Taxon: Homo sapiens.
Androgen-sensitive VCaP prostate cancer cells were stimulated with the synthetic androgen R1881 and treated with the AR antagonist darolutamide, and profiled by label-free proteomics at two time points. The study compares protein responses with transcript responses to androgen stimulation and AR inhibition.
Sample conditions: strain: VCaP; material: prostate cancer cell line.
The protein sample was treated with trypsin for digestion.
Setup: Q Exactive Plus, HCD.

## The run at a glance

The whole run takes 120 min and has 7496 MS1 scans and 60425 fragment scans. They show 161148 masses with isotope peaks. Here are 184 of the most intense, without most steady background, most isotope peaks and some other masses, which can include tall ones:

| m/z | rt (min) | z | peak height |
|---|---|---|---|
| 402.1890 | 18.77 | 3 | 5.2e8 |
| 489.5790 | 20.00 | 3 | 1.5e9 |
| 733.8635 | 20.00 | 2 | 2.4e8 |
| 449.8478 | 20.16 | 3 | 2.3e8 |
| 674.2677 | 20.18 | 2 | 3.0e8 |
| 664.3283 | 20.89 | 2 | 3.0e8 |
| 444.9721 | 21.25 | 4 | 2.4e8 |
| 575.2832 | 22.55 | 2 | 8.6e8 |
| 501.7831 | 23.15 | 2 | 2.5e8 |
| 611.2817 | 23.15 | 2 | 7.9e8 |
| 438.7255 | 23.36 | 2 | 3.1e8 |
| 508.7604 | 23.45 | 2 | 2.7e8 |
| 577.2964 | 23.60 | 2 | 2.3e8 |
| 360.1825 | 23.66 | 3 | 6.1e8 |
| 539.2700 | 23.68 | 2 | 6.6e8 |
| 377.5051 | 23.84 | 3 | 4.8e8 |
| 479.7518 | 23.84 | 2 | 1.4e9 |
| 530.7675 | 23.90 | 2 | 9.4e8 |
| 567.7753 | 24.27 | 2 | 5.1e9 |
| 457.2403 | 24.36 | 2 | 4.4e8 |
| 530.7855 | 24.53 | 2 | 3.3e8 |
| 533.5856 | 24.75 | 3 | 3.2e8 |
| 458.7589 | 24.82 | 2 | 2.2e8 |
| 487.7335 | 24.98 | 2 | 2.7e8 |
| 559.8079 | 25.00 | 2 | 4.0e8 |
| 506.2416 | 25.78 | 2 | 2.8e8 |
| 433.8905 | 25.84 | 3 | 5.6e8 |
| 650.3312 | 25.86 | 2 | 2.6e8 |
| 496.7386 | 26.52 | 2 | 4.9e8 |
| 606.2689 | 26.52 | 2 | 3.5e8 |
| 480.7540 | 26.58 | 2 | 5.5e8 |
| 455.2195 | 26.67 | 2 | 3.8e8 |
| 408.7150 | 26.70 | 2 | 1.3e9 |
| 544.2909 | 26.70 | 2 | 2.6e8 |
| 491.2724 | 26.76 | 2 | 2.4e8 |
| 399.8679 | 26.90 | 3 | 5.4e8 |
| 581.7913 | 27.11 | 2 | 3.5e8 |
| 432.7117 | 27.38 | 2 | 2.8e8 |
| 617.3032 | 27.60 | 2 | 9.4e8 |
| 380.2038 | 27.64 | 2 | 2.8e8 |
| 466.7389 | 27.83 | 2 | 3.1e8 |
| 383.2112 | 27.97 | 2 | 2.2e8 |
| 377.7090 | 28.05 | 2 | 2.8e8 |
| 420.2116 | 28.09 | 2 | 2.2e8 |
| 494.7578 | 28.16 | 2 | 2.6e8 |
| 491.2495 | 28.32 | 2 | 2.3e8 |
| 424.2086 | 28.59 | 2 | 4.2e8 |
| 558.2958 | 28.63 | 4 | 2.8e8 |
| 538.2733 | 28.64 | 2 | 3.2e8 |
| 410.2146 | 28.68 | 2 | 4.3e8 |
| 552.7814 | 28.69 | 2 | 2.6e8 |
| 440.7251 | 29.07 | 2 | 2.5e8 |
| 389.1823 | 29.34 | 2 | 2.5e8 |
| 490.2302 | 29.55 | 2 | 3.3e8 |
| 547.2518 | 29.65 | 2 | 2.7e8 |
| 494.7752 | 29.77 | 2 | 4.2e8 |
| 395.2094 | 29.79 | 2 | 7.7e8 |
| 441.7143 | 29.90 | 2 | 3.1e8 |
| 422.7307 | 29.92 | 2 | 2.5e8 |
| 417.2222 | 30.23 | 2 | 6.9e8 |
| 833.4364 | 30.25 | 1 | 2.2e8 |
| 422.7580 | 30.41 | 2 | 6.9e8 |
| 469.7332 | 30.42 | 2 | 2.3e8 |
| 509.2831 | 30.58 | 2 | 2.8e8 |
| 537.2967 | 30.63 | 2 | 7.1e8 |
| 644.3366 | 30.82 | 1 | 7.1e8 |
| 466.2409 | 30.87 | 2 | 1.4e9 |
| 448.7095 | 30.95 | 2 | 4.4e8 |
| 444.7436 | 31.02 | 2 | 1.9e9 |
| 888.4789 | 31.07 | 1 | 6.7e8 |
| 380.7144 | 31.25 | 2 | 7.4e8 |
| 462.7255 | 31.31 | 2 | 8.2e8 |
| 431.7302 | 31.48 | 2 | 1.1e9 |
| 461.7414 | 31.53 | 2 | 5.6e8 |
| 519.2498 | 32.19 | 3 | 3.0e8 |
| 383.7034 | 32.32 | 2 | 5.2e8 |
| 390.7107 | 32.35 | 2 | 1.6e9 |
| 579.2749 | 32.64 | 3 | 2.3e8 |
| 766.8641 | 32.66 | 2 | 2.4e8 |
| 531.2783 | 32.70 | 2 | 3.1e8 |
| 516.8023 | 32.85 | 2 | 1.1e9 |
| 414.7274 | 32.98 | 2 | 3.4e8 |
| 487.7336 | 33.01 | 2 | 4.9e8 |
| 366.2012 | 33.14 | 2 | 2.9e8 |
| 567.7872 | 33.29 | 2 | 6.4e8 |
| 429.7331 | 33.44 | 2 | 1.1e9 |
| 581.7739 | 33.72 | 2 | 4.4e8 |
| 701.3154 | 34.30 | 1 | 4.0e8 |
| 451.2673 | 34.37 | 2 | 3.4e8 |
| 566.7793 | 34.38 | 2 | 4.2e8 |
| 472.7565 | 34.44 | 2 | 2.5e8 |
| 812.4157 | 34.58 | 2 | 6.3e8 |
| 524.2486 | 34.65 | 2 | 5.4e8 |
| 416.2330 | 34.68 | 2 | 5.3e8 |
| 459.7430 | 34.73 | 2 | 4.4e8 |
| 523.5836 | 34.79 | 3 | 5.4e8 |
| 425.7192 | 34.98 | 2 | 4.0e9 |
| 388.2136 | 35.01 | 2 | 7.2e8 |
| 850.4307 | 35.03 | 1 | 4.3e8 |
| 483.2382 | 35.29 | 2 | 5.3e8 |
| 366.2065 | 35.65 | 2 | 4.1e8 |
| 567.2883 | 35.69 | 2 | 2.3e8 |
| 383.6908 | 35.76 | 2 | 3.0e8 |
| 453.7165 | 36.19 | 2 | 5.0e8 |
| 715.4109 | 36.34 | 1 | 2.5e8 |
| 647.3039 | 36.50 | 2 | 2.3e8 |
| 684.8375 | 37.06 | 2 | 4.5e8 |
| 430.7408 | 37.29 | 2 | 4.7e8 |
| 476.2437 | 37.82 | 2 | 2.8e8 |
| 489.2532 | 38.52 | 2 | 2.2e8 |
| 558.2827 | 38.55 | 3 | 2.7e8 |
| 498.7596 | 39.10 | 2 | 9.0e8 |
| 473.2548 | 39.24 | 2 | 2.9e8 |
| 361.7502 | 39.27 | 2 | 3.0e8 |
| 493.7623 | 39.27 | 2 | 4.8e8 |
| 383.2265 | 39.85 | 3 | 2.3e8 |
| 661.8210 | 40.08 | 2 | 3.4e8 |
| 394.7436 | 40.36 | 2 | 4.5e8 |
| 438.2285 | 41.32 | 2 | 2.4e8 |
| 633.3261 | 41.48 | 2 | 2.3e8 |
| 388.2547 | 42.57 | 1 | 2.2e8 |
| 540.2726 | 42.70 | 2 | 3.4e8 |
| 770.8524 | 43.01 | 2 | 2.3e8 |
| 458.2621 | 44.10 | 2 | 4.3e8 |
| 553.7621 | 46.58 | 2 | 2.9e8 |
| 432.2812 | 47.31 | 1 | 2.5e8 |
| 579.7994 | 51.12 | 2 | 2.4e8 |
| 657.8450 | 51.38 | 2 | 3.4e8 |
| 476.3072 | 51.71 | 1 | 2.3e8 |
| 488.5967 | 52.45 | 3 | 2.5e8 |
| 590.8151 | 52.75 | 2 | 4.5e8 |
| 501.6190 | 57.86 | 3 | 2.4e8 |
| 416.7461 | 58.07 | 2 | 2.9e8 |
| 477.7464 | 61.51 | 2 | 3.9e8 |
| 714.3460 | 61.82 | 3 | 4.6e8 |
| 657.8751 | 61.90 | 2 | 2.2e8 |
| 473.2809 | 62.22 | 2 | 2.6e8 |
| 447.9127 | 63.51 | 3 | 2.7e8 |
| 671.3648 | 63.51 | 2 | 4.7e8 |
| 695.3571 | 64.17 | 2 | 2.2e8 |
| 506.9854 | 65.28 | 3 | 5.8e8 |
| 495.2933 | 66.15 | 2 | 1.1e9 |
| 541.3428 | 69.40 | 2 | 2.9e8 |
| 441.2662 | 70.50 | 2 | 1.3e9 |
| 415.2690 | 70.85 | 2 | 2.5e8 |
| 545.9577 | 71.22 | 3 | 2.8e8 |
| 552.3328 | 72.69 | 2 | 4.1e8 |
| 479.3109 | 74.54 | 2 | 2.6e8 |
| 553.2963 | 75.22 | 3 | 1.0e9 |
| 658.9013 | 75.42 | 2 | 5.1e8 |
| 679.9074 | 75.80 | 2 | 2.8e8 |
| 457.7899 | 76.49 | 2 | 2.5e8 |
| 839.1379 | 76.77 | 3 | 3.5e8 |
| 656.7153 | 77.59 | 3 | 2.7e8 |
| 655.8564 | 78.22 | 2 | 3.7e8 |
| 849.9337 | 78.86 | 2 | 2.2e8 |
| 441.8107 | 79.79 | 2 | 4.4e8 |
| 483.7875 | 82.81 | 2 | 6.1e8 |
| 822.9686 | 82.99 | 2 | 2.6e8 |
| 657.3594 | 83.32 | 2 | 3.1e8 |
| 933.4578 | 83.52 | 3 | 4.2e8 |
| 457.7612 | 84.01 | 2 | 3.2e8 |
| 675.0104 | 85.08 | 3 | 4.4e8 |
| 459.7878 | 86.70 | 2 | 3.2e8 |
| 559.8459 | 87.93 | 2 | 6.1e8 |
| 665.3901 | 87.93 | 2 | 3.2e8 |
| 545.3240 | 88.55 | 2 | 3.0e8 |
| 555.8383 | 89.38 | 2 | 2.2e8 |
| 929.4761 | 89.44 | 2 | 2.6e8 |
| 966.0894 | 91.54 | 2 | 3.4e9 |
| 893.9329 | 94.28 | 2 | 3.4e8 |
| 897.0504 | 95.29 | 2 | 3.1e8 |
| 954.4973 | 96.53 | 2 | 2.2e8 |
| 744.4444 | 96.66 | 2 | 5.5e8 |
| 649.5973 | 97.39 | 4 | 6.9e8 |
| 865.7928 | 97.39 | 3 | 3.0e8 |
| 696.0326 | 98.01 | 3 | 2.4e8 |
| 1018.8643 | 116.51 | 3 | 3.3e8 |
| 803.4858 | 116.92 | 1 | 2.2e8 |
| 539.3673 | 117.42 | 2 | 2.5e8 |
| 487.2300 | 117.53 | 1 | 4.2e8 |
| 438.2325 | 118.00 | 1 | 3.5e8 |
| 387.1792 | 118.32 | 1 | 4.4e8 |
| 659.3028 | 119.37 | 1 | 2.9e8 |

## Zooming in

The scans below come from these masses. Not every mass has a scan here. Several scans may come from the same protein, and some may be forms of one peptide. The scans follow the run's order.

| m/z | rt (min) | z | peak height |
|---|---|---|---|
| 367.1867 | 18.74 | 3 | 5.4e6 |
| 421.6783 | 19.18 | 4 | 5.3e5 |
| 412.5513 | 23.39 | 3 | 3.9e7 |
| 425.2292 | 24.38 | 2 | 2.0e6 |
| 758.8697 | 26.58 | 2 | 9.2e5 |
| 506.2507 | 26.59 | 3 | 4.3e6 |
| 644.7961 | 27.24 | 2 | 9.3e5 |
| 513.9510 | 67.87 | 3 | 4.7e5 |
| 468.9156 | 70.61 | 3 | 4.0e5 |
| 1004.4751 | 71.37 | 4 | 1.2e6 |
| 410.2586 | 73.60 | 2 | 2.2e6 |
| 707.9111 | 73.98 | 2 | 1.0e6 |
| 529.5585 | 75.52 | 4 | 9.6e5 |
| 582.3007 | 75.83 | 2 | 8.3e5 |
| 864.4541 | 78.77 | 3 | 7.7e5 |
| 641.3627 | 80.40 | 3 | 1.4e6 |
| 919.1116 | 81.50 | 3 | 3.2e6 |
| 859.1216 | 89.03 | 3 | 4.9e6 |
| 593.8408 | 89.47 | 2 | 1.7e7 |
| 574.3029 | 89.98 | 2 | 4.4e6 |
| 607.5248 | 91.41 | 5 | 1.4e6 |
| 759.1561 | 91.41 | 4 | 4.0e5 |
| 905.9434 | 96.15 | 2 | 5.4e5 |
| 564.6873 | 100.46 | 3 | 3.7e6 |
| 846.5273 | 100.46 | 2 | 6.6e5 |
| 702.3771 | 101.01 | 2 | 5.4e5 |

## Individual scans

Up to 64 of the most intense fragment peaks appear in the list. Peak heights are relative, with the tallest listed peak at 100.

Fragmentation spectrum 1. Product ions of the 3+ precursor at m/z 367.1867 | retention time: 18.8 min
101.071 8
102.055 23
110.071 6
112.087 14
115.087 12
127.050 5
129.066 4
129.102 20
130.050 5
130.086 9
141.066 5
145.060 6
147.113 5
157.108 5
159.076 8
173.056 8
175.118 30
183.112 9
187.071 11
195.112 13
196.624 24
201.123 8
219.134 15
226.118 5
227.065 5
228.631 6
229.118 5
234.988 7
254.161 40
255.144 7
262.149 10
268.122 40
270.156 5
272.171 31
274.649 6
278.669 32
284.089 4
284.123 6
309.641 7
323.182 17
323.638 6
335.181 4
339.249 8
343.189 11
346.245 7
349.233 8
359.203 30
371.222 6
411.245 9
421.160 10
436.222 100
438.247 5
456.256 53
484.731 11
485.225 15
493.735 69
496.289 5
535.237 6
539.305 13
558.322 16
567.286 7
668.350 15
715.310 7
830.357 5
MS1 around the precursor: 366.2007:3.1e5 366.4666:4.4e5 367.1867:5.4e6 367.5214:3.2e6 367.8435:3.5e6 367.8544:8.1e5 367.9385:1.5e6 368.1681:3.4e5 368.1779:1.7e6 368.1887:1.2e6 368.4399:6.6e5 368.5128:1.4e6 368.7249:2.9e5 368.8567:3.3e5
Fragment annotation:
mz,ion
101.07,immonium Q
102.06,immonium E
112.09,immonium R-NH3
157.11,y1-H2O
175.12,y1
201.12,a2
229.12,b2
254.16,y2-H2O
255.14,y2-NH3
270.16,y4-NH3++
272.17,y2
278.67,y4++
343.19,y5++
411.25,y3-NH3
436.22,y7++
484.73,y8-H2O++
485.23,y8-NH3++
493.74,y8++
539.31,y4-NH3
668.35,y5-NH3
Shortlist:
1. LDGEEQRPR 99%
Source protein: Sulfite oxidase, mitochondrial (SUOX, P51687)

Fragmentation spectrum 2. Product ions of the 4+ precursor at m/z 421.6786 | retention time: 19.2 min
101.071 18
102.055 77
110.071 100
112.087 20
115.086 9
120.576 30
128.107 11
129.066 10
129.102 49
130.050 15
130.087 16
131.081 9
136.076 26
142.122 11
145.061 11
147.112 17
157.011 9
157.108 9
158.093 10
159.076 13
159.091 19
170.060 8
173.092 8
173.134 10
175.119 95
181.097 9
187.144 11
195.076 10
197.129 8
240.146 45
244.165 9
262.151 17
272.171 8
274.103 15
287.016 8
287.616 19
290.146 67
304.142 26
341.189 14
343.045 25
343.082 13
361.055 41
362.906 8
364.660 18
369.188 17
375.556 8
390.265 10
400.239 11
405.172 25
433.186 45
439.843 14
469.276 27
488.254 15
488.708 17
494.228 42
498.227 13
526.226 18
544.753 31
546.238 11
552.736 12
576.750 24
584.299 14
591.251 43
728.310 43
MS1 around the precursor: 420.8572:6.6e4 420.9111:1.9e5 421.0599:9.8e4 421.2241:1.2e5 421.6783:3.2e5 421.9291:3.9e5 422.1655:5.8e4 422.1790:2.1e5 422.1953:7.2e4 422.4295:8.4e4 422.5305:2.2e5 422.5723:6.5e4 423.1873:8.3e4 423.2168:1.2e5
Fragment annotation:
mz,ion
101.07,immonium Q
102.06,immonium E
110.07,immonium H
112.09,immonium R-NH3
157.11,y1-H2O
158.09,y1-NH3
159.09,immonium W
175.12,y1
240.15,b2-CH4SO
287.62,y4-NH3++
290.15,y2
304.14,b2
364.66,y5++
369.19,b3-CH4SO
405.17,y3
433.19,b3
488.71,y7-NH3++
498.23,b4-CH4SO
552.74,y8-H2O++
591.25,y4
728.31,y5
Shortlist:
1. RM(+15.99)EEEQHHWDDR 99%
Source protein: Zinc finger RNA-binding protein (ZFR, Q96KR1)

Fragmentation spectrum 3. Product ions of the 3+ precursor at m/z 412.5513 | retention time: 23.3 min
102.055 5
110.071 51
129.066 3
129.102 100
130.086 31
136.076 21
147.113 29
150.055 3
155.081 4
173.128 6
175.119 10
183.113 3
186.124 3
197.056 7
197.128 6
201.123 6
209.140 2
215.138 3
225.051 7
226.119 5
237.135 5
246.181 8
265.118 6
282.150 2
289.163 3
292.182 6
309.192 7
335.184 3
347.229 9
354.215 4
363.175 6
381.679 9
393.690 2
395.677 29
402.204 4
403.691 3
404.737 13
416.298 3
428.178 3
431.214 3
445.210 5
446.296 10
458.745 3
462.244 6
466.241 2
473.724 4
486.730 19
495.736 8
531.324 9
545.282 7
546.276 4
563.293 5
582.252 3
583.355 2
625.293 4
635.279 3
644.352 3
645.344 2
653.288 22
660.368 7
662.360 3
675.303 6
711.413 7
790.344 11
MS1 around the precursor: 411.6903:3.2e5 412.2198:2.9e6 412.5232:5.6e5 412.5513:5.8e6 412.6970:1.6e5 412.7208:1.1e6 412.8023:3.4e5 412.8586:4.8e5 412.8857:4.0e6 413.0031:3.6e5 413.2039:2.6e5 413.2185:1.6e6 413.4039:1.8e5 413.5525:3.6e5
Fragment annotation: nothing assigned
Shortlist: not identified

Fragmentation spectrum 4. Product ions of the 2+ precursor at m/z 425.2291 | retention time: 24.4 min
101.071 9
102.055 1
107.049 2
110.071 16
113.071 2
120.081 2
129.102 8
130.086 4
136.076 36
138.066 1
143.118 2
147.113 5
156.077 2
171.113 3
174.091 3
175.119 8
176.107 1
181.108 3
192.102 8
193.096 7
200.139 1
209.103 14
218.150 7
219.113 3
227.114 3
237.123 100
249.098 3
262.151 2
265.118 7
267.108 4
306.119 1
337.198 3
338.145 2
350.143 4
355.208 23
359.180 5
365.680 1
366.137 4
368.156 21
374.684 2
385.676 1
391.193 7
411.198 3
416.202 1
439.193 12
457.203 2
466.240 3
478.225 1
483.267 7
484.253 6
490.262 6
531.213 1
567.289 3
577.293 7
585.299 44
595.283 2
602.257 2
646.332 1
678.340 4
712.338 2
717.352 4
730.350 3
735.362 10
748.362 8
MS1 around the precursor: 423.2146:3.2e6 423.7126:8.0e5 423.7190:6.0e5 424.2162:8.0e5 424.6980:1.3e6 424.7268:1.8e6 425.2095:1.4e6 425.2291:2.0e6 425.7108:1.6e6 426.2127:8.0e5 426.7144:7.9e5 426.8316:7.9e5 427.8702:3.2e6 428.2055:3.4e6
Fragment annotation:
mz,ion
102.06,immonium E
143.12,a2
171.11,b2
175.12,y1
237.12,y4-NH3++
359.18,y7-H2O++
391.19,y3
490.26,y4
577.29,y5
678.34,y6
717.35,y7-H2O
735.36,y7
Shortlist:
1. LGTSVSER picked at isotope +1 90%
Source protein: Neurabin-2 (PPP1R9B, Q96SB3)

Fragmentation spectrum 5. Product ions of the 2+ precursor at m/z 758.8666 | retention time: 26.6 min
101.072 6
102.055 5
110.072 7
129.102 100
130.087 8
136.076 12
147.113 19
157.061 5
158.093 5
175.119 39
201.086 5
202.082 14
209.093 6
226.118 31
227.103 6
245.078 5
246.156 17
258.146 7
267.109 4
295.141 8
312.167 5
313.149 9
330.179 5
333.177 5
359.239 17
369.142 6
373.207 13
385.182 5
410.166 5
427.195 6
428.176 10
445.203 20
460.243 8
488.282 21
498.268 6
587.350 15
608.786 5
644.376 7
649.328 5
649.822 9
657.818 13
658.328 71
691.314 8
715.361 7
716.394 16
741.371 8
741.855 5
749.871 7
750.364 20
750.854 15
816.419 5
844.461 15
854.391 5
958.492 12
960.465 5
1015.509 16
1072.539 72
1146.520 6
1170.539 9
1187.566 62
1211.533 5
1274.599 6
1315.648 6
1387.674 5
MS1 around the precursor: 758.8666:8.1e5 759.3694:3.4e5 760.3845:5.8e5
Fragment annotation:
mz,ion
101.07,immonium Q
102.06,immonium E
158.09,y1-NH3
175.12,y1
202.08,b2
246.16,y2
312.17,b3-H2O
313.15,b3-NH3
330.18,b3
359.24,y3
427.20,b4-H2O
428.18,b4-NH3
445.20,b4
488.28,y4
587.35,y5
649.33,y12-H2O++
649.82,y12-NH3++
658.33,y12++
715.36,y13++
716.39,y6
749.87,p-H2O++
750.36,p-NH3++
844.46,y7
958.49,y8
1015.51,y9
1072.54,y10
1170.54,y11-NH3
1187.57,y11
1315.65,y12
Shortlist:
1. SNKDGGNQEVEIAR 90%
Source protein: cAMP-dependent protein kinase type II-alpha regulatory subunit (PRKAR2A, P13861)

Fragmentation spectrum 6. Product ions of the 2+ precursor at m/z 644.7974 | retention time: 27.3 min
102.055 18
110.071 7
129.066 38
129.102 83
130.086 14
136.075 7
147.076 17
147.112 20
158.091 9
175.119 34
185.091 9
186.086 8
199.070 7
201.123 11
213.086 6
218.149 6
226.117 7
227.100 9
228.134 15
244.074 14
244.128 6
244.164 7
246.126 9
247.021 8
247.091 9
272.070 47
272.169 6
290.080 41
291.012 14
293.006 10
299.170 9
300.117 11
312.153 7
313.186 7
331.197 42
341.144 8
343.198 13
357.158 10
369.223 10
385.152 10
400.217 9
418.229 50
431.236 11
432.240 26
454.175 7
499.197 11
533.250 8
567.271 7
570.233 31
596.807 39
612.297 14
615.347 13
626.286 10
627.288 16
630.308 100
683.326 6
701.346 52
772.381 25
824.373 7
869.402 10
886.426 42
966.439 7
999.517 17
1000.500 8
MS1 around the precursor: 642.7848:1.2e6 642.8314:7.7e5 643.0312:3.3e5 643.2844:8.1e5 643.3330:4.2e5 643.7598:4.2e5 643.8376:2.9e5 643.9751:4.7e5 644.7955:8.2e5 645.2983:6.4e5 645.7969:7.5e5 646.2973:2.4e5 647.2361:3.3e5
Fragment annotation:
mz,ion
102.06,a1
129.10,y1-H2O
130.09,y1-NH3
147.11,y1
158.09,int NA-CO
185.09,int SP
186.09,int NA
213.09,int PD
228.13,int IN
272.07,b2-H2O
290.08,b2
299.17,int INA
300.12,int PDS
313.19,y3-H2O
331.20,y3
385.15,b3-H2O
400.22,y4-H2O
418.23,y4
499.20,b4-H2O
533.25,y5
570.23,b5-H2O
612.30,y6-H2O
630.31,y6
701.35,y7
772.38,y8
869.40,y9-NH3
886.43,y9
999.52,y10
Shortlist:
1. EC(+57.02)INAAPDSPSK 99%
Source protein: BRCA1-associated protein (BRAP, Q7Z569)

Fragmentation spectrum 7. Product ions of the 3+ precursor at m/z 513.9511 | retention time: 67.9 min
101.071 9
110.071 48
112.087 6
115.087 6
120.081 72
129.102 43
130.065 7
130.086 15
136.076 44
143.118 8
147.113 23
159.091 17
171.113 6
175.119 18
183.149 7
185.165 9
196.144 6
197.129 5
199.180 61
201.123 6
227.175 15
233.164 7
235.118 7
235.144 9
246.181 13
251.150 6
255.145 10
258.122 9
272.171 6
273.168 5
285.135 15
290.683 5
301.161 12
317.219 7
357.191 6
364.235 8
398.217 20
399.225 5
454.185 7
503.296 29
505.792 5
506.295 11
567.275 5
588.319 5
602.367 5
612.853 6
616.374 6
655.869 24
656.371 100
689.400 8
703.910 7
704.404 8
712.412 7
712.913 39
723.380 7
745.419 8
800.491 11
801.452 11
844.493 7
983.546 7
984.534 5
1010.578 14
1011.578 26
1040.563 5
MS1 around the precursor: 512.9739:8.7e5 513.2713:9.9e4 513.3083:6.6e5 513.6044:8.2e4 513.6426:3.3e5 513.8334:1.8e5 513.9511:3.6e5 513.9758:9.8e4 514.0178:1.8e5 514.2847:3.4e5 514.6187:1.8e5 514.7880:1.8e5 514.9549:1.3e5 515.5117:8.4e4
Fragment annotation:
mz,ion
101.07,immonium Q
110.07,immonium H
120.08,immonium F
129.10,y1-H2O
130.09,y1-NH3
147.11,y1
159.09,immonium W
233.16,a2
246.18,y2
317.22,y3
357.19,int VWA
398.22,b3
503.30,y4
602.37,y5
689.40,y6
723.38,b6
Shortlist:
1. LFHPLDQSVWAVK 99%
Source protein: Oxysterol-binding protein-related protein 5 (OSBPL5, Q9H0X9)

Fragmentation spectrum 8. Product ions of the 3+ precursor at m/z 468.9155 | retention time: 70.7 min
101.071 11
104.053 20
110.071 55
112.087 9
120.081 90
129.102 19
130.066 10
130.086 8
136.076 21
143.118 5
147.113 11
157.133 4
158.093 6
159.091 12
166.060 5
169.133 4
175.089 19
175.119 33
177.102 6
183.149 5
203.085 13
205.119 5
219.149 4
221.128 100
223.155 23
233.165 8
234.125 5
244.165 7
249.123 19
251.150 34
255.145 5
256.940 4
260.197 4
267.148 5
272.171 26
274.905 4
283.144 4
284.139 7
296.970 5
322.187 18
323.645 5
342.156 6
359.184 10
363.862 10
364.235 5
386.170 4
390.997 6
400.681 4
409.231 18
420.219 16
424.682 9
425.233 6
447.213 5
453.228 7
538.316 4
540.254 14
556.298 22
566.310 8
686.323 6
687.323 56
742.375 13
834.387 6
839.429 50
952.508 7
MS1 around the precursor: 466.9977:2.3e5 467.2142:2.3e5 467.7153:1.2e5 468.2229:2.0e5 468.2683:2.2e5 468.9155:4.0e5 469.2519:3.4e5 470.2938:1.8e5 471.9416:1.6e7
Fragment annotation:
mz,ion
104.05,immonium M
110.07,immonium H
112.09,immonium R-NH3
120.08,immonium F
158.09,y1-NH3
159.09,immonium W
175.09,a2
175.12,y1
203.09,b2
205.12,y3++
223.16,int LH-CO
251.15,int LH
255.15,y2-NH3
272.17,y2
284.14,int PW
322.19,int ALH
363.86,y8+++
364.24,int LHL
409.23,y3
420.22,y6++
425.23,a4
453.23,b4
538.32,a5
556.30,y4
566.31,b5
742.38,y5
839.43,y6
952.51,y7
Shortlist:
1. MALHLPWFHPR 99%
Source protein: CUB domain-containing protein 1 (CDCP1, Q9H5V8)

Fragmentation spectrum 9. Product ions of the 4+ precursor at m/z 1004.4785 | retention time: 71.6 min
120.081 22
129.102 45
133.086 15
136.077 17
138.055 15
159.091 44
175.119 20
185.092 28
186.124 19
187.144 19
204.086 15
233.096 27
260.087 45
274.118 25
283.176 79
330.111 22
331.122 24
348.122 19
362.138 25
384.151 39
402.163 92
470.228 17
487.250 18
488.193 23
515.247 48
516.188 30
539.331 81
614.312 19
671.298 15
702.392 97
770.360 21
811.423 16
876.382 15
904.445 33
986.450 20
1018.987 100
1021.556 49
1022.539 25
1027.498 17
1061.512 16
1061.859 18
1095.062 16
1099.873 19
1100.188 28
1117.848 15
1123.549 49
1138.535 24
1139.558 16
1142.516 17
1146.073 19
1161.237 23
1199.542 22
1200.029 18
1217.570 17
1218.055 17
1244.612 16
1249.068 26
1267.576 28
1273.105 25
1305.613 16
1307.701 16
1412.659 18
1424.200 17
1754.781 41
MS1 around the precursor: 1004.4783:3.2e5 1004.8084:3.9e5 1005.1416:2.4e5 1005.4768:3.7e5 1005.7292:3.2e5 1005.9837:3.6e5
Fragment annotation:
mz,ion
136.08,immonium Y
159.09,immonium W
175.12,y1
233.10,a2
283.18,int GKP
330.11,b3-H2O
348.12,b3
516.19,b4-H2O
811.42,y8
1021.56,y10
1061.51,y30+++
1095.06,y21++
1099.87,y31+++
1123.55,y32+++
1161.24,y33+++
1307.70,y13
1424.20,y27++
Shortlist:
1. EMSWIADTYASTIGHYDIN(+0.98)AHAC(+57.02)VTGKPISQGGIHGR 70%
2. EMSWIADTYASTIGHYDINAHAC(+57.02)VTGKPISQGGIHGR picked at isotope +1 5%
The 1 Da shift has two readings: isotope or deamidation.
Source protein: Glutamate dehydrogenase 1, mitochondrial (GLUD1, P00367) (or a close relative), if the peptide is right

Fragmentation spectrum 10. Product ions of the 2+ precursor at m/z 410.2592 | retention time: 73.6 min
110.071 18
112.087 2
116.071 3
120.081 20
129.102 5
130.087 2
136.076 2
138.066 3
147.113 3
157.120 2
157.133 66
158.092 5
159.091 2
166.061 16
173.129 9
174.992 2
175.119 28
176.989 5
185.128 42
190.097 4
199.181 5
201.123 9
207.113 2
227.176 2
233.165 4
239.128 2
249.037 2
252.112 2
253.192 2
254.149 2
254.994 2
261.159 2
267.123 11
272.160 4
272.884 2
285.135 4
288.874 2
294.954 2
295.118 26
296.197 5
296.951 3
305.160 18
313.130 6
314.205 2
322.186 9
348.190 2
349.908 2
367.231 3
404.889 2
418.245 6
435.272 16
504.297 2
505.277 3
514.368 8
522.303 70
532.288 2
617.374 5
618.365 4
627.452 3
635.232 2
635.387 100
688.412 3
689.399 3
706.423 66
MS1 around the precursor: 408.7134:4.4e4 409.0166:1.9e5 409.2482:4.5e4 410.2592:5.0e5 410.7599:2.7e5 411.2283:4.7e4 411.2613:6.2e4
Fragment annotation:
mz,ion
112.09,immonium R-NH3
120.08,immonium F
157.13,a2
158.09,y1-NH3
173.13,int LS-CO
175.12,y1
185.13,b2
201.12,int LS
233.17,int LF-CO
254.15,int ALS-H2O
261.16,int LF
272.16,int ALS
296.20,int LSL-H2O
305.16,y2-NH3
314.21,int LSL
322.19,y2
348.19,int SLF
367.23,b4-H2O
418.25,y3-NH3
435.27,y3
504.30,y4-H2O
505.28,y4-NH3
522.30,y4
617.37,y5-H2O
618.37,y5-NH3
635.39,y5
688.41,y6-H2O
689.40,y6-NH3
706.42,y6
Shortlist:
1. LALSLFR 90%

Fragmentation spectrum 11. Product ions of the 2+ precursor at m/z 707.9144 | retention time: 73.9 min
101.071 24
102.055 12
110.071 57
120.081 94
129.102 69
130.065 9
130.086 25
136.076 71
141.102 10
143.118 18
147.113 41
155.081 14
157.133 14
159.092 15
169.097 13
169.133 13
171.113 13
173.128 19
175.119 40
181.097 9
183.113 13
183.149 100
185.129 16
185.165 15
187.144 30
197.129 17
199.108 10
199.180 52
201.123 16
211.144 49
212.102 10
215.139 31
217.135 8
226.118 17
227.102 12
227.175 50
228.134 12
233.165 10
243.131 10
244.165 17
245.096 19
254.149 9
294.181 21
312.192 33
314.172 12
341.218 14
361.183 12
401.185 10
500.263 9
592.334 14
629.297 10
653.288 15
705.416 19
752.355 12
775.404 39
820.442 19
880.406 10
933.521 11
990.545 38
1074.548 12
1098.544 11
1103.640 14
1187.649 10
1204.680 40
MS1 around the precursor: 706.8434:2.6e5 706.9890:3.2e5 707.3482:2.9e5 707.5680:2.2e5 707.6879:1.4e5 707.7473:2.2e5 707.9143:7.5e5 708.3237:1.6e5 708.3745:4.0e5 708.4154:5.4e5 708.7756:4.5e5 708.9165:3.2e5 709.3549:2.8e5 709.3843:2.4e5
Fragment annotation:
mz,ion
129.10,y1-H2O
130.09,y1-NH3
147.11,y1
183.15,a2
211.14,b2
294.18,b3-H2O
312.19,b3
592.33,y6
705.42,y7
820.44,y8
933.52,y9
990.55,y10
1103.64,y11
1187.65,y12-NH3
1204.68,y12
Shortlist:
1. PITLGIDLGTTSVK 99%
Source protein: Sedoheptulokinase (SHPK, Q9UHJ6)

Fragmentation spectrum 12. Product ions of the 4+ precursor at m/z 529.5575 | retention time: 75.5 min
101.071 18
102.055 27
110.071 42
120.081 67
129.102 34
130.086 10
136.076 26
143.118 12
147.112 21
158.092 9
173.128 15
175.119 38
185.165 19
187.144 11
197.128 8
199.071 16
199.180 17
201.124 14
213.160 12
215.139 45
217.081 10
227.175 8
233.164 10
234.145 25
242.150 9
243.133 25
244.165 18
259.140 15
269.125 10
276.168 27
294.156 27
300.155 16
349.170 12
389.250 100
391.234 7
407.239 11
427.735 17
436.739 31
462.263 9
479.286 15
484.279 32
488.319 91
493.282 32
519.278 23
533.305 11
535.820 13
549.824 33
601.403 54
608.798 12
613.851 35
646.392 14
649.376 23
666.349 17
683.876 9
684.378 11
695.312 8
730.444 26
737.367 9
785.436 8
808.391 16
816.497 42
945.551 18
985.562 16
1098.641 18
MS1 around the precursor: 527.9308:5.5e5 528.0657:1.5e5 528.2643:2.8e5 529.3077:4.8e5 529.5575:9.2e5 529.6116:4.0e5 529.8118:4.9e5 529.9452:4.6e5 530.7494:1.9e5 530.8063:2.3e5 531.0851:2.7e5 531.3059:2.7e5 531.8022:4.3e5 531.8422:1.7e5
Fragment annotation:
mz,ion
101.07,immonium Q
102.06,immonium E
110.07,immonium H
129.10,a2
158.09,y1-NH3
173.13,int SL-CO
175.12,y1
185.17,int LV-CO
187.14,int LT-CO
197.13,int LT-H2O
199.07,int SE-H2O
199.18,int IL-CO
201.12,int SL
213.16,int LV
215.14,int LT
217.08,int SE
227.18,int IL
242.15,int LQ
259.14,y2-NH3
276.17,y2
294.16,b3
389.25,y3
407.24,b4
427.74,b8-H2O++
436.74,b8++
462.26,b13+++
484.28,b9-H2O++
488.32,y4
493.28,b9++
549.82,b10++
601.40,y5
613.85,b11++
649.38,b12++
683.88,b13-H2O++
684.38,b13-NH3++
730.44,y6
785.44,b7
985.56,b9
1098.64,b10
Shortlist:
1. GVHILQHSLIQASELVLTR picked at isotope +1 90%
Another precursor seems to contribute: IEGLLAAFPK (2+, m/z 529.82): y1 147.11, b2 243.13, y2 244.17, b3 300.16, y3 391.23, y5 533.31, y6 646.39, y8 816.50

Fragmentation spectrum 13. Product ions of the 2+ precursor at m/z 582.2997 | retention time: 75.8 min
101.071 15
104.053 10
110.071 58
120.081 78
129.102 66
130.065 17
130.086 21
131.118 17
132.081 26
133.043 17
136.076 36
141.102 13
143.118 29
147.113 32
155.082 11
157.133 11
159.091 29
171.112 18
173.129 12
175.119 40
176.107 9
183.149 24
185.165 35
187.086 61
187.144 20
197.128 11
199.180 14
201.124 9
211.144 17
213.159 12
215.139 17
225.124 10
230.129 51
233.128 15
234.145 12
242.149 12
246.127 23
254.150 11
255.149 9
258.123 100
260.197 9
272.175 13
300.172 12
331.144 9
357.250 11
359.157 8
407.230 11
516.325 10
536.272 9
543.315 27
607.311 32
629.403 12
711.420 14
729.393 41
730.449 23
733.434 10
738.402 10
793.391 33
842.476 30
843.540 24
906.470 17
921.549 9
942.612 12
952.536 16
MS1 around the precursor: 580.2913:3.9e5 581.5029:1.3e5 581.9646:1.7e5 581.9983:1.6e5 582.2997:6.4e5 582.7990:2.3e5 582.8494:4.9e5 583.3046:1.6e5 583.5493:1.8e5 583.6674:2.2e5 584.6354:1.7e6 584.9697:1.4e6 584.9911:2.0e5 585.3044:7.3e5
Fragment annotation:
mz,ion
104.05,immonium M
129.10,y1-H2O
130.09,y1-NH3
147.11,y1
159.09,immonium W
230.13,a2
258.12,b2
260.20,y2
407.23,y3
536.27,y4
543.32,y5-CH4SO
607.31,y5
729.39,y6-CH4SO
793.39,y6
842.48,y7-CH4SO
906.47,y7
Shortlist:
1. AWLWAEM(+15.99)LK 99%
Source protein: THO complex subunit 6 (THOC6, Q86W42)

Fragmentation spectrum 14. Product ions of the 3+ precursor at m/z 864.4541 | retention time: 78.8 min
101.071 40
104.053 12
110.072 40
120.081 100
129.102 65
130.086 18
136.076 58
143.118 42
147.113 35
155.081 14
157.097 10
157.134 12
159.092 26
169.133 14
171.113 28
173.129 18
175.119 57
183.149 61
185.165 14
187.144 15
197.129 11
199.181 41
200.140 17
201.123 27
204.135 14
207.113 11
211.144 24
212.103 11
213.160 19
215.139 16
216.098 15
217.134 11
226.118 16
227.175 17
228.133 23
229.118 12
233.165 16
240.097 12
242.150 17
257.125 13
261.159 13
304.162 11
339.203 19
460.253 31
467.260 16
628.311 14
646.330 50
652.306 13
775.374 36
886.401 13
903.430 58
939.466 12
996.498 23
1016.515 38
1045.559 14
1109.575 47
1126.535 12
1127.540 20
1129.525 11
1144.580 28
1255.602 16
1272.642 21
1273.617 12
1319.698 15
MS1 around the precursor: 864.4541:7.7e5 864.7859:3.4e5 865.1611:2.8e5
Fragment annotation:
mz,ion
101.07,immonium Q
104.05,immonium M
110.07,immonium H
129.10,int GV-CO
143.12,a2
157.10,int GV
159.09,immonium W
171.11,b2
175.12,y1
183.15,int LP-CO
185.17,int IV-CO
200.14,int VQ-CO
201.12,int VE-CO
211.14,int LP
213.16,int IV
228.13,int VQ
229.12,int VE
242.15,int IQ
257.13,int QQ
304.16,y2
339.20,int PIQ
460.25,y4
467.26,int PIQQ
628.31,y5-H2O
646.33,y5
775.37,y6
886.40,y7-NH3
903.43,y7
996.50,b9
1016.52,y8
1109.58,b10
1127.54,y9-NH3
1144.58,y9
1255.60,y10-NH3
1272.64,y10
1319.70,b12
Shortlist:
1. GIVQNLHSM(+15.99)LPIQQLQEWGVER 99%
Source protein: Sedoheptulokinase (SHPK, Q9UHJ6)

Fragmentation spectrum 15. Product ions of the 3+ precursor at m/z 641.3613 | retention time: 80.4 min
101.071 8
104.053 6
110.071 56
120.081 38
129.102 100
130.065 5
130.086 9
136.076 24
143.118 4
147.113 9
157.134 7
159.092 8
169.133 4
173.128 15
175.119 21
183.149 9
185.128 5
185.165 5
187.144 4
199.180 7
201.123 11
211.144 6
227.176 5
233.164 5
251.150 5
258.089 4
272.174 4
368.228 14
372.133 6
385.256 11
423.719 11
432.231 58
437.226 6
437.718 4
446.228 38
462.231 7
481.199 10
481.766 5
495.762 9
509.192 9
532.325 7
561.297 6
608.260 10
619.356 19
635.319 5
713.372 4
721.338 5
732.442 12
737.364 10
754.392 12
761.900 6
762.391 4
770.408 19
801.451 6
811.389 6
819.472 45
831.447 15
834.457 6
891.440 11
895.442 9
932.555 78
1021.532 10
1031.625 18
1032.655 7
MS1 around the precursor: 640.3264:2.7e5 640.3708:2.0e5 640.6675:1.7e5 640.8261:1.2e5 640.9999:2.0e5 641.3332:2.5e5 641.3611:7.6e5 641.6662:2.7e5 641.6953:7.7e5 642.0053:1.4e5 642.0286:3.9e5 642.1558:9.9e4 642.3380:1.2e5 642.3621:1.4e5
Fragment annotation:
mz,ion
110.07,immonium H
120.08,immonium F
173.13,int LS-CO
175.12,y1
183.15,int PI-CO
201.12,int LS
211.14,int PI
227.18,a2
258.09,int PC(+57.02)
368.23,y3-NH3
372.13,int PC(+57.02)N
385.26,y3
437.23,b7-H2O++
437.72,b7-NH3++
446.23,b7++
495.76,b8++
509.19,int PC(+57.02)NH
532.33,y4
608.26,int PC(+57.02)NHV
619.36,y5
713.37,y12-NH3++
732.44,y6
737.36,b6-NH3
754.39,b6
761.90,y13-NH3++
770.41,y13++
819.47,y7
834.46,y14++
932.56,y8
1031.63,y9
Shortlist:
1. (+27.99)-IIKPC(+57.02)NHVLSLSFPIR 80%
Source protein: Glutamate dehydrogenase 1, mitochondrial (GLUD1, P00367) (or a close relative), if the peptide is right

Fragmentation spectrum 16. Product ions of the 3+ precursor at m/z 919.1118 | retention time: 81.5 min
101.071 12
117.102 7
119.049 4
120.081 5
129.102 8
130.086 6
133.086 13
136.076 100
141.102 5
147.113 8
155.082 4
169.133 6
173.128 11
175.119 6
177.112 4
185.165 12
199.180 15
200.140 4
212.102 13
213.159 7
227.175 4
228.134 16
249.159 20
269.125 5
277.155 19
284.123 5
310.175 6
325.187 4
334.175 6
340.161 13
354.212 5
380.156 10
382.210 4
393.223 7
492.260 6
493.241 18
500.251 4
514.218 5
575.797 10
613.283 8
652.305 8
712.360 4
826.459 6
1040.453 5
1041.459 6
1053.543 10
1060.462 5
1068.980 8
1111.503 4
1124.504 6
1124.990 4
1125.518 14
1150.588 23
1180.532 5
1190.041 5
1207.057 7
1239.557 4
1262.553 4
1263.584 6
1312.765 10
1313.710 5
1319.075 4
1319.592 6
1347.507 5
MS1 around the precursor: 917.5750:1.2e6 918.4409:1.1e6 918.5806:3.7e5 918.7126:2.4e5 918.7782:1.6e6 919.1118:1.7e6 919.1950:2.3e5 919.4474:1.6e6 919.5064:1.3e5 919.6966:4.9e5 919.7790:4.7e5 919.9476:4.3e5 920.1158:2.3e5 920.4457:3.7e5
Fragment annotation:
mz,ion
101.07,a2
120.08,immonium F
136.08,immonium Y
175.12,y1
200.14,a3
228.13,b3
382.21,b8++
492.26,b10++
1125.52,b11-H2O
1207.06,y20++
1239.56,b22++
1263.58,y21++
Shortlist:
1. GAVLGHEVGYC(+57.02)IRFDDC(+57.02)TDQLATR picked at isotope +2 35%
2. PNVTSKVSENLGSHGKEISESEHC(+57.02)K picked at isotope +2 10%
More than one sequence is compatible with the scan.
Source protein: Probable ATP-dependent RNA helicase DHX35 (DHX35, Q9H5Z1), if the peptide is right

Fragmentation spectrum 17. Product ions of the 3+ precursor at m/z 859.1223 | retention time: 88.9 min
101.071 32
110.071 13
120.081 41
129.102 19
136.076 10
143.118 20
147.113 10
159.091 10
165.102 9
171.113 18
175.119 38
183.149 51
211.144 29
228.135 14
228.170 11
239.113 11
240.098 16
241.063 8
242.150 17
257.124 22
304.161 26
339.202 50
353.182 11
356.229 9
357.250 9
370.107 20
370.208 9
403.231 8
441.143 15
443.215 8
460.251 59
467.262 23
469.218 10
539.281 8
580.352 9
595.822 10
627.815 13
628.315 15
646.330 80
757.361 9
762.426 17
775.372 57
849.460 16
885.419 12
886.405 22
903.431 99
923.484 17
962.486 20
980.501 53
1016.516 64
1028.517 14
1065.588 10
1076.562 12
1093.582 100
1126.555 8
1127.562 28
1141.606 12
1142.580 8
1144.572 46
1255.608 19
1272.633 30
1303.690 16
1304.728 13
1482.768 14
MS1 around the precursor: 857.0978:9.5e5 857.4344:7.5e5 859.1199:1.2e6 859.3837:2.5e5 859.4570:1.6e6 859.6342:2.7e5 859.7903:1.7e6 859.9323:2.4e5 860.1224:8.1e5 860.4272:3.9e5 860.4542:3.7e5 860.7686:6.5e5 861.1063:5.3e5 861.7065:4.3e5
Relative to scan 14, the neutral mass is about 16.00 Da lighter. Shared peaks include that scan's y2, y4, y5, y6, y7, y8, y9 and y10. Shifted by that mass: scan 14's b9 to 980.50, b10 to 1093.58.
Fragment annotation:
mz,ion
101.07,immonium Q
110.07,immonium H
143.12,a2
159.09,immonium W
171.11,b2
175.12,y1
183.15,int LP-CO
211.14,int LP
228.14,int VQ
242.15,int IQ
257.12,int QQ
304.16,y2
339.20,int PIQ
370.21,int IQQ
403.23,y3
443.22,y7-H2O++
460.25,y4
467.26,int PIQQ
595.82,b11++
627.82,y10-H2O++
628.32,y5-H2O
646.33,y5
757.36,y6-H2O
762.43,b7
775.37,y6
849.46,b8
885.42,y7-H2O
886.41,y7-NH3
903.43,y7
962.49,b9-H2O
980.50,b9
1016.52,y8
1065.59,a10
1076.56,b10-NH3
1093.58,b10
1126.56,y9-H2O
1144.57,y9
1255.61,y10-NH3
1272.63,y10
1482.77,y12
Shortlist:
1. GIVQNLHSMLPIQQLQEWGVER 99%
Source protein: Sedoheptulokinase (SHPK, Q9UHJ6)

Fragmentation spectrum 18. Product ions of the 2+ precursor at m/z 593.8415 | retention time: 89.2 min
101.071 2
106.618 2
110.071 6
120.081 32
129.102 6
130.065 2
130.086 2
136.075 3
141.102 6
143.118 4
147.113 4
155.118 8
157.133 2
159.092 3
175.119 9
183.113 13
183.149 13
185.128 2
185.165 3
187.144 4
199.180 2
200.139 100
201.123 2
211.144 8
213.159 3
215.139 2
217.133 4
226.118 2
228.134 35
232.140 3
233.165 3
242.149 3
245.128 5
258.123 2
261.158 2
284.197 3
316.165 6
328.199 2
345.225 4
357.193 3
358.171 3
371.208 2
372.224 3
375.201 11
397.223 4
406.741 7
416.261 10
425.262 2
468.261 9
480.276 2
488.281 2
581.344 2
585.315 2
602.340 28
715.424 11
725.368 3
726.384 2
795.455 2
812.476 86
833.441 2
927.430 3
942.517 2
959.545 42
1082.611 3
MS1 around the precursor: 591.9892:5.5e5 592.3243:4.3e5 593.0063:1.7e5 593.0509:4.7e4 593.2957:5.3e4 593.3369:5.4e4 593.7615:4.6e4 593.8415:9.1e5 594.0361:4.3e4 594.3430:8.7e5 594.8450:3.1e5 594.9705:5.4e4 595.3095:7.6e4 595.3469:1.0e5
Fragment annotation:
mz,ion
120.08,immonium F
157.13,int AL-CO
159.09,immonium W
175.12,y1
183.15,int PI-CO
185.13,int AL
200.14,a2
211.14,int PI
217.13,int FP-CO
228.13,b2
232.14,y2
233.17,int IF-CO
242.15,int ALG
245.13,int FP
258.12,int WA
261.16,int IF
328.20,y3-NH3
345.23,y3
357.19,b3-H2O
371.21,int IWA
375.20,b3
397.22,int PIW
406.74,y7++
416.26,y4
468.26,int PIWA
480.28,y8++
581.34,int PIWAL
602.34,y5
715.42,y6
795.46,y7-NH3
812.48,y7
942.52,y8-NH3
959.55,y8
Shortlist:
1. NIFPIWALGR 99%
Source protein: Lanosterol synthase (LSS, P48449)

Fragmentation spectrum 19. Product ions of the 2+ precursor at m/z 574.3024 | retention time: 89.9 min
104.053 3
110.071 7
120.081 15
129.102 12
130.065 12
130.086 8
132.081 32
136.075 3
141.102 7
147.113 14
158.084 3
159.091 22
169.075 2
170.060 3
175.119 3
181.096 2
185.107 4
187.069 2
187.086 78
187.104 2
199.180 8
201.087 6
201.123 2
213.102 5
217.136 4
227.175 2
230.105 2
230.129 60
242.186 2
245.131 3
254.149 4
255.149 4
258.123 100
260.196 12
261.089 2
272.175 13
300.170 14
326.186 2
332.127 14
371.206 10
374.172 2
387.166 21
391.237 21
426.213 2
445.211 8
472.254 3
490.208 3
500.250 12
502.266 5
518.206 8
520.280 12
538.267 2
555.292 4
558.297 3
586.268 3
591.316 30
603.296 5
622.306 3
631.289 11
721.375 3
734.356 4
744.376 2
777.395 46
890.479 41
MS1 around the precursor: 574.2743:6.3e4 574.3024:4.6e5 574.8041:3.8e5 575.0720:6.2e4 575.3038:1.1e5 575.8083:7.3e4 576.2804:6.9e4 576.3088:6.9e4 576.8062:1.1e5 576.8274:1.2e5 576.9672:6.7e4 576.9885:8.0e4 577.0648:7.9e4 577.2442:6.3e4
Compared with scan 13, this peptide measures about 15.99 Da lighter. The peaks in common include that scan's b2, y1 and y2. Shifted by that mass: scan 13's y3 to 391.24, y4 to 520.28, y5 to 591.32, y6 to 777.40, y7 to 890.48.
Fragment annotation:
mz,ion
104.05,immonium M
129.10,y1-H2O
130.09,y1-NH3
147.11,y1
159.09,immonium W
201.09,int AE
217.14,int ML-CO
230.13,a2
242.19,y2-H2O
245.13,int ML
258.12,b2
260.20,y2
261.09,int EM
272.18,int WL-CO
300.17,int WL
332.13,int AEM
371.21,b3
374.17,int EML
387.17,int WAE
391.24,y3
445.21,int AEML
500.25,int LWAE
502.27,y4-H2O
518.21,int WAEM
520.28,y4
591.32,y5
777.40,y6
890.48,y7
Shortlist:
1. AWLWAEMLK 99%
Source protein: THO complex subunit 6 (THOC6, Q86W42)

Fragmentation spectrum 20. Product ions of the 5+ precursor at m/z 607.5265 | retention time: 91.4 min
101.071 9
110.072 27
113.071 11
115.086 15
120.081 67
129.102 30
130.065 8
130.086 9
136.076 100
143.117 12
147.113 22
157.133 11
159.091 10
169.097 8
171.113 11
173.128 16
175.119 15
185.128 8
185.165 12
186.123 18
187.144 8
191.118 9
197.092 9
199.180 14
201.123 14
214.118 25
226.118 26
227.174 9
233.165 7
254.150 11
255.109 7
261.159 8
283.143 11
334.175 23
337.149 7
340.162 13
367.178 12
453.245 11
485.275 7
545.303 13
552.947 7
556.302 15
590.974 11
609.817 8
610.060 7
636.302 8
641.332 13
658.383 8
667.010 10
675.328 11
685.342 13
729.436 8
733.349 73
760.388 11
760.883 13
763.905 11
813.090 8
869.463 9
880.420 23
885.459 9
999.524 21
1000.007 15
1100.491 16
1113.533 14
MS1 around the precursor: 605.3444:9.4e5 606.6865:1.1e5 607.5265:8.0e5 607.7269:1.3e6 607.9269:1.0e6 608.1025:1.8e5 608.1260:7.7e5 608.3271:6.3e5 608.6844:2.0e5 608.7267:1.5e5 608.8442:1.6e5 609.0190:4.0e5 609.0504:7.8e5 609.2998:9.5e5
Fragment annotation:
mz,ion
101.07,immonium Q
110.07,immonium H
175.12,y1
186.12,a2
197.09,b2-NH3
214.12,b2
340.16,int PQN
453.25,int LPQN
485.28,b5
552.95,y14+++
556.30,y4
675.33,y11++
685.34,y5
760.39,y13++
760.88,y13++ M+1
869.46,y7
885.46,y15++
999.52,y17++
1113.53,y9
Shortlist:
1. VNASLLPQNVLDLHGLHVDEALEHLMR 90%
Source protein: NEDD4-binding protein 2 (N4BP2, Q86UW6)

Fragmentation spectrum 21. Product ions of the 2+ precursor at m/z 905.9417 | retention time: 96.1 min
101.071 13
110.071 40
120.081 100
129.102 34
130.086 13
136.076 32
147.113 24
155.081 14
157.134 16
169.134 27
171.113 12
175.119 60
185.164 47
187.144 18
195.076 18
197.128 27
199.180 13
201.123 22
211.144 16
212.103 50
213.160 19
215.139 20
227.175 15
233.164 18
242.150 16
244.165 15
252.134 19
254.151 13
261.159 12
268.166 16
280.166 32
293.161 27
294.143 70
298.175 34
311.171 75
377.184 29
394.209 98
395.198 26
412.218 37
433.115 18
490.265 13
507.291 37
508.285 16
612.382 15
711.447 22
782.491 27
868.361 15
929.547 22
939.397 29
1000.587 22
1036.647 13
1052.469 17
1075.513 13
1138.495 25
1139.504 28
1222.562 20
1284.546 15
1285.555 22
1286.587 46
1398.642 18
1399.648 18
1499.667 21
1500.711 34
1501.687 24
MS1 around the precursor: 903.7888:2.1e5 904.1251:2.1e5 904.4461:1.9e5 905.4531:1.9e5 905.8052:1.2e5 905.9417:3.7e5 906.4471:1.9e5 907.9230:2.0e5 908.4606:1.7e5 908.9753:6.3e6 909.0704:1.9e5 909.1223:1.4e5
Fragment annotation:
mz,ion
120.08,immonium F
169.13,int PV-CO
175.12,y1
187.14,int TI-CO
195.08,b2-NH3
197.13,int PV
201.12,int VT
212.10,b2
215.14,int TI
233.16,int IF-CO
261.16,int IF
280.17,int PVT-H2O
293.16,b3-H2O
294.14,b3-NH3
298.18,int PVT
311.17,b3
394.21,b4-H2O
395.20,b4-NH3
412.22,b4
507.29,b5-H2O
868.36,y6
939.40,y7
1052.47,y8
1139.50,y9
1286.59,y10
1399.65,y11
1500.71,y12
Shortlist:
1. NPVTIFSLATNEMW(+31.99)R 65%
2. NPVTIFSLATNEM(+31.99)WR 25%
Same sequence; the site is what is uncertain.
Source protein: Single-stranded DNA-binding protein, mitochondrial (SSBP1, Q04837)

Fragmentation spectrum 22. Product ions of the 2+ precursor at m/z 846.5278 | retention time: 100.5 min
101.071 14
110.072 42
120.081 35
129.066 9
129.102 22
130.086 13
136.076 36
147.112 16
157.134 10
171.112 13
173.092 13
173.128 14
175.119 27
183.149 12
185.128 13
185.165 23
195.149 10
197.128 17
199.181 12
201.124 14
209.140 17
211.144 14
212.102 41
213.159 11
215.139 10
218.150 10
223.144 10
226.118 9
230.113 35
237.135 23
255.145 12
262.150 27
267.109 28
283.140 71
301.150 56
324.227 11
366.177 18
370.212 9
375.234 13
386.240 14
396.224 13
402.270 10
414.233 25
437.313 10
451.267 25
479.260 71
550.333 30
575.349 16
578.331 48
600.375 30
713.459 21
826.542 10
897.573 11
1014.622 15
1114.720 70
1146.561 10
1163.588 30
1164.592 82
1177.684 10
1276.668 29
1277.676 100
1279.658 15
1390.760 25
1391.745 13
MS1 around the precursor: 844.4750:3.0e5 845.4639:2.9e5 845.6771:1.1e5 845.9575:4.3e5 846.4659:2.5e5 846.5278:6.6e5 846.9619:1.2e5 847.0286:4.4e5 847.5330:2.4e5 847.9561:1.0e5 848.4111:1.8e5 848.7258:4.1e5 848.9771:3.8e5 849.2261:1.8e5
Fragment annotation:
mz,ion
110.07,immonium H
129.10,y1-H2O
130.09,y1-NH3
136.08,immonium Y
147.11,y1
185.17,a2
195.15,b2-H2O
201.12,y2-NH3
213.16,b2
218.15,y2
324.23,int PLL
366.18,int EHV
402.27,y4
437.31,int PLLL
451.27,a4
479.26,b4
550.33,a5
578.33,b5
600.38,int PLLLY
713.46,int PLLLYI
1114.72,y10
1177.68,b10
Shortlist:
1. VLEHVPLLLYILAAK 99%
Source protein: Small integral membrane protein 11 (SMIM11, P58511)

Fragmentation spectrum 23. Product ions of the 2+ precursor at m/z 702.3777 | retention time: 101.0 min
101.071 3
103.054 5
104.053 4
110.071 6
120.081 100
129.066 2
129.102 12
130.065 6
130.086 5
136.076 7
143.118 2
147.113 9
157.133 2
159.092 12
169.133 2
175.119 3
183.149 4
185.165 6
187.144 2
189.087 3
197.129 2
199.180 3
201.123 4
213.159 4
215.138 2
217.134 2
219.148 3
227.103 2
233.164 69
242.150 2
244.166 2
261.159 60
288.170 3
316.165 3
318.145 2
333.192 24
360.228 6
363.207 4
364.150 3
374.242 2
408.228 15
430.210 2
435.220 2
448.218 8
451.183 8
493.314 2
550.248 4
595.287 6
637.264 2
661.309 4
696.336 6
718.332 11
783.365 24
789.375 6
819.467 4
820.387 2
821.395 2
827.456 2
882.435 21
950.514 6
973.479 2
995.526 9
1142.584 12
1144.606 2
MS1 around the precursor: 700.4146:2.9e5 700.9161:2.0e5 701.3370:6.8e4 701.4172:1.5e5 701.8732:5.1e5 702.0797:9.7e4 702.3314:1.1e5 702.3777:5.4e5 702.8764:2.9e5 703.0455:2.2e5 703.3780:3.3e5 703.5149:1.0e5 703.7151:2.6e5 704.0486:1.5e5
Fragment annotation: nothing assigned
Shortlist: unknown
Part of the spectrum fits: QVHLLLDMLAAIAGPENSSK (3+, m/z 703.05): y1 147.11, y4 435.22, y7 718.33, y8 789.38, b7 819.47, b8 950.51

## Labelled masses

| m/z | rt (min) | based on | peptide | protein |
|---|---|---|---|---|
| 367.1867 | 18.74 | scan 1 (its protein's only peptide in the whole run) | LDGEEQRPR | SUOX (rests on one peptide) |
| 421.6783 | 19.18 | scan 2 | RM(+15.99)EEEQHHWDDR | ZFR |
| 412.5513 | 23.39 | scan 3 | unlabelled | - |
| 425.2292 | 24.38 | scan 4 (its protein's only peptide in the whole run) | LGTSVSER picked at isotope +1 | PPP1R9B (rests on one peptide) |
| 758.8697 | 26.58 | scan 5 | SNKDGGNQEVEIAR | PRKAR2A |
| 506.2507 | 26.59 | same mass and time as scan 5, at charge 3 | SNKDGGNQEVEIAR | PRKAR2A |
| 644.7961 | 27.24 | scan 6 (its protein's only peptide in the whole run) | EC(+57.02)INAAPDSPSK | BRAP (rests on one peptide) |
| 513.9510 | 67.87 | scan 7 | LFHPLDQSVWAVK | OSBPL5 |
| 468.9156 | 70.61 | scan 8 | MALHLPWFHPR | CDCP1 |
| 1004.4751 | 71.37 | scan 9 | EMSWIADTYASTIGHYDIN(+0.98)AHAC(+57.02)VTGKPISQGGIHGR (uncertain) | GLUD1 (or a close relative), if the peptide is right |
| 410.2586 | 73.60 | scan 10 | LALSLFR | - |
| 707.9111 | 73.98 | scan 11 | PITLGIDLGTTSVK | SHPK |
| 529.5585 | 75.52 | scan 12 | GVHILQHSLIQASELVLTR picked at isotope +1 | - |
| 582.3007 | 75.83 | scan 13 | AWLWAEM(+15.99)LK | THOC6 |
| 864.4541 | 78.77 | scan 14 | GIVQNLHSM(+15.99)LPIQQLQEWGVER | SHPK |
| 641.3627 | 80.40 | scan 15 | (+27.99)-IIKPC(+57.02)NHVLSLSFPIR (uncertain) | GLUD1 (or a close relative), if the peptide is right |
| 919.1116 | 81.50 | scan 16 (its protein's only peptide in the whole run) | GAVLGHEVGYC(+57.02)IRFDDC(+57.02)TDQLATR picked at isotope +2 (only a guess) | DHX35, if the peptide is right (rests on one peptide) |
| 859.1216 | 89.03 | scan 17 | GIVQNLHSMLPIQQLQEWGVER | SHPK |
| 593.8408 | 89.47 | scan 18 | NIFPIWALGR | LSS |
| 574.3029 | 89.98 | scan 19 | AWLWAEMLK | THOC6 |
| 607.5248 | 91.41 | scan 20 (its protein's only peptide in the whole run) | VNASLLPQNVLDLHGLHVDEALEHLMR | N4BP2 (rests on one peptide) |
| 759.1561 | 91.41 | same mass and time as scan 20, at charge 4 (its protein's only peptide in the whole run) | VNASLLPQNVLDLHGLHVDEALEHLMR | N4BP2 (rests on one peptide) |
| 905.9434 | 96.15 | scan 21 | NPVTIFSLATNEMW(+31.99)R (site uncertain) | SSBP1 |
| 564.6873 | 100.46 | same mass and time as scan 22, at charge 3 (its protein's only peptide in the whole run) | VLEHVPLLLYILAAK | SMIM11 (rests on one peptide) |
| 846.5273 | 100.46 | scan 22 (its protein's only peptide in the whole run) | VLEHVPLLLYILAAK | SMIM11 (rests on one peptide) |
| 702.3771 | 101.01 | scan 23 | unlabelled | - |

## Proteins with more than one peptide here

- Scans 11, 14 and 17: 2 peptides of Sedoheptulokinase (SHPK, Q9UHJ6). These scans cover residues 5-18 and 405-426 of its 478 residues.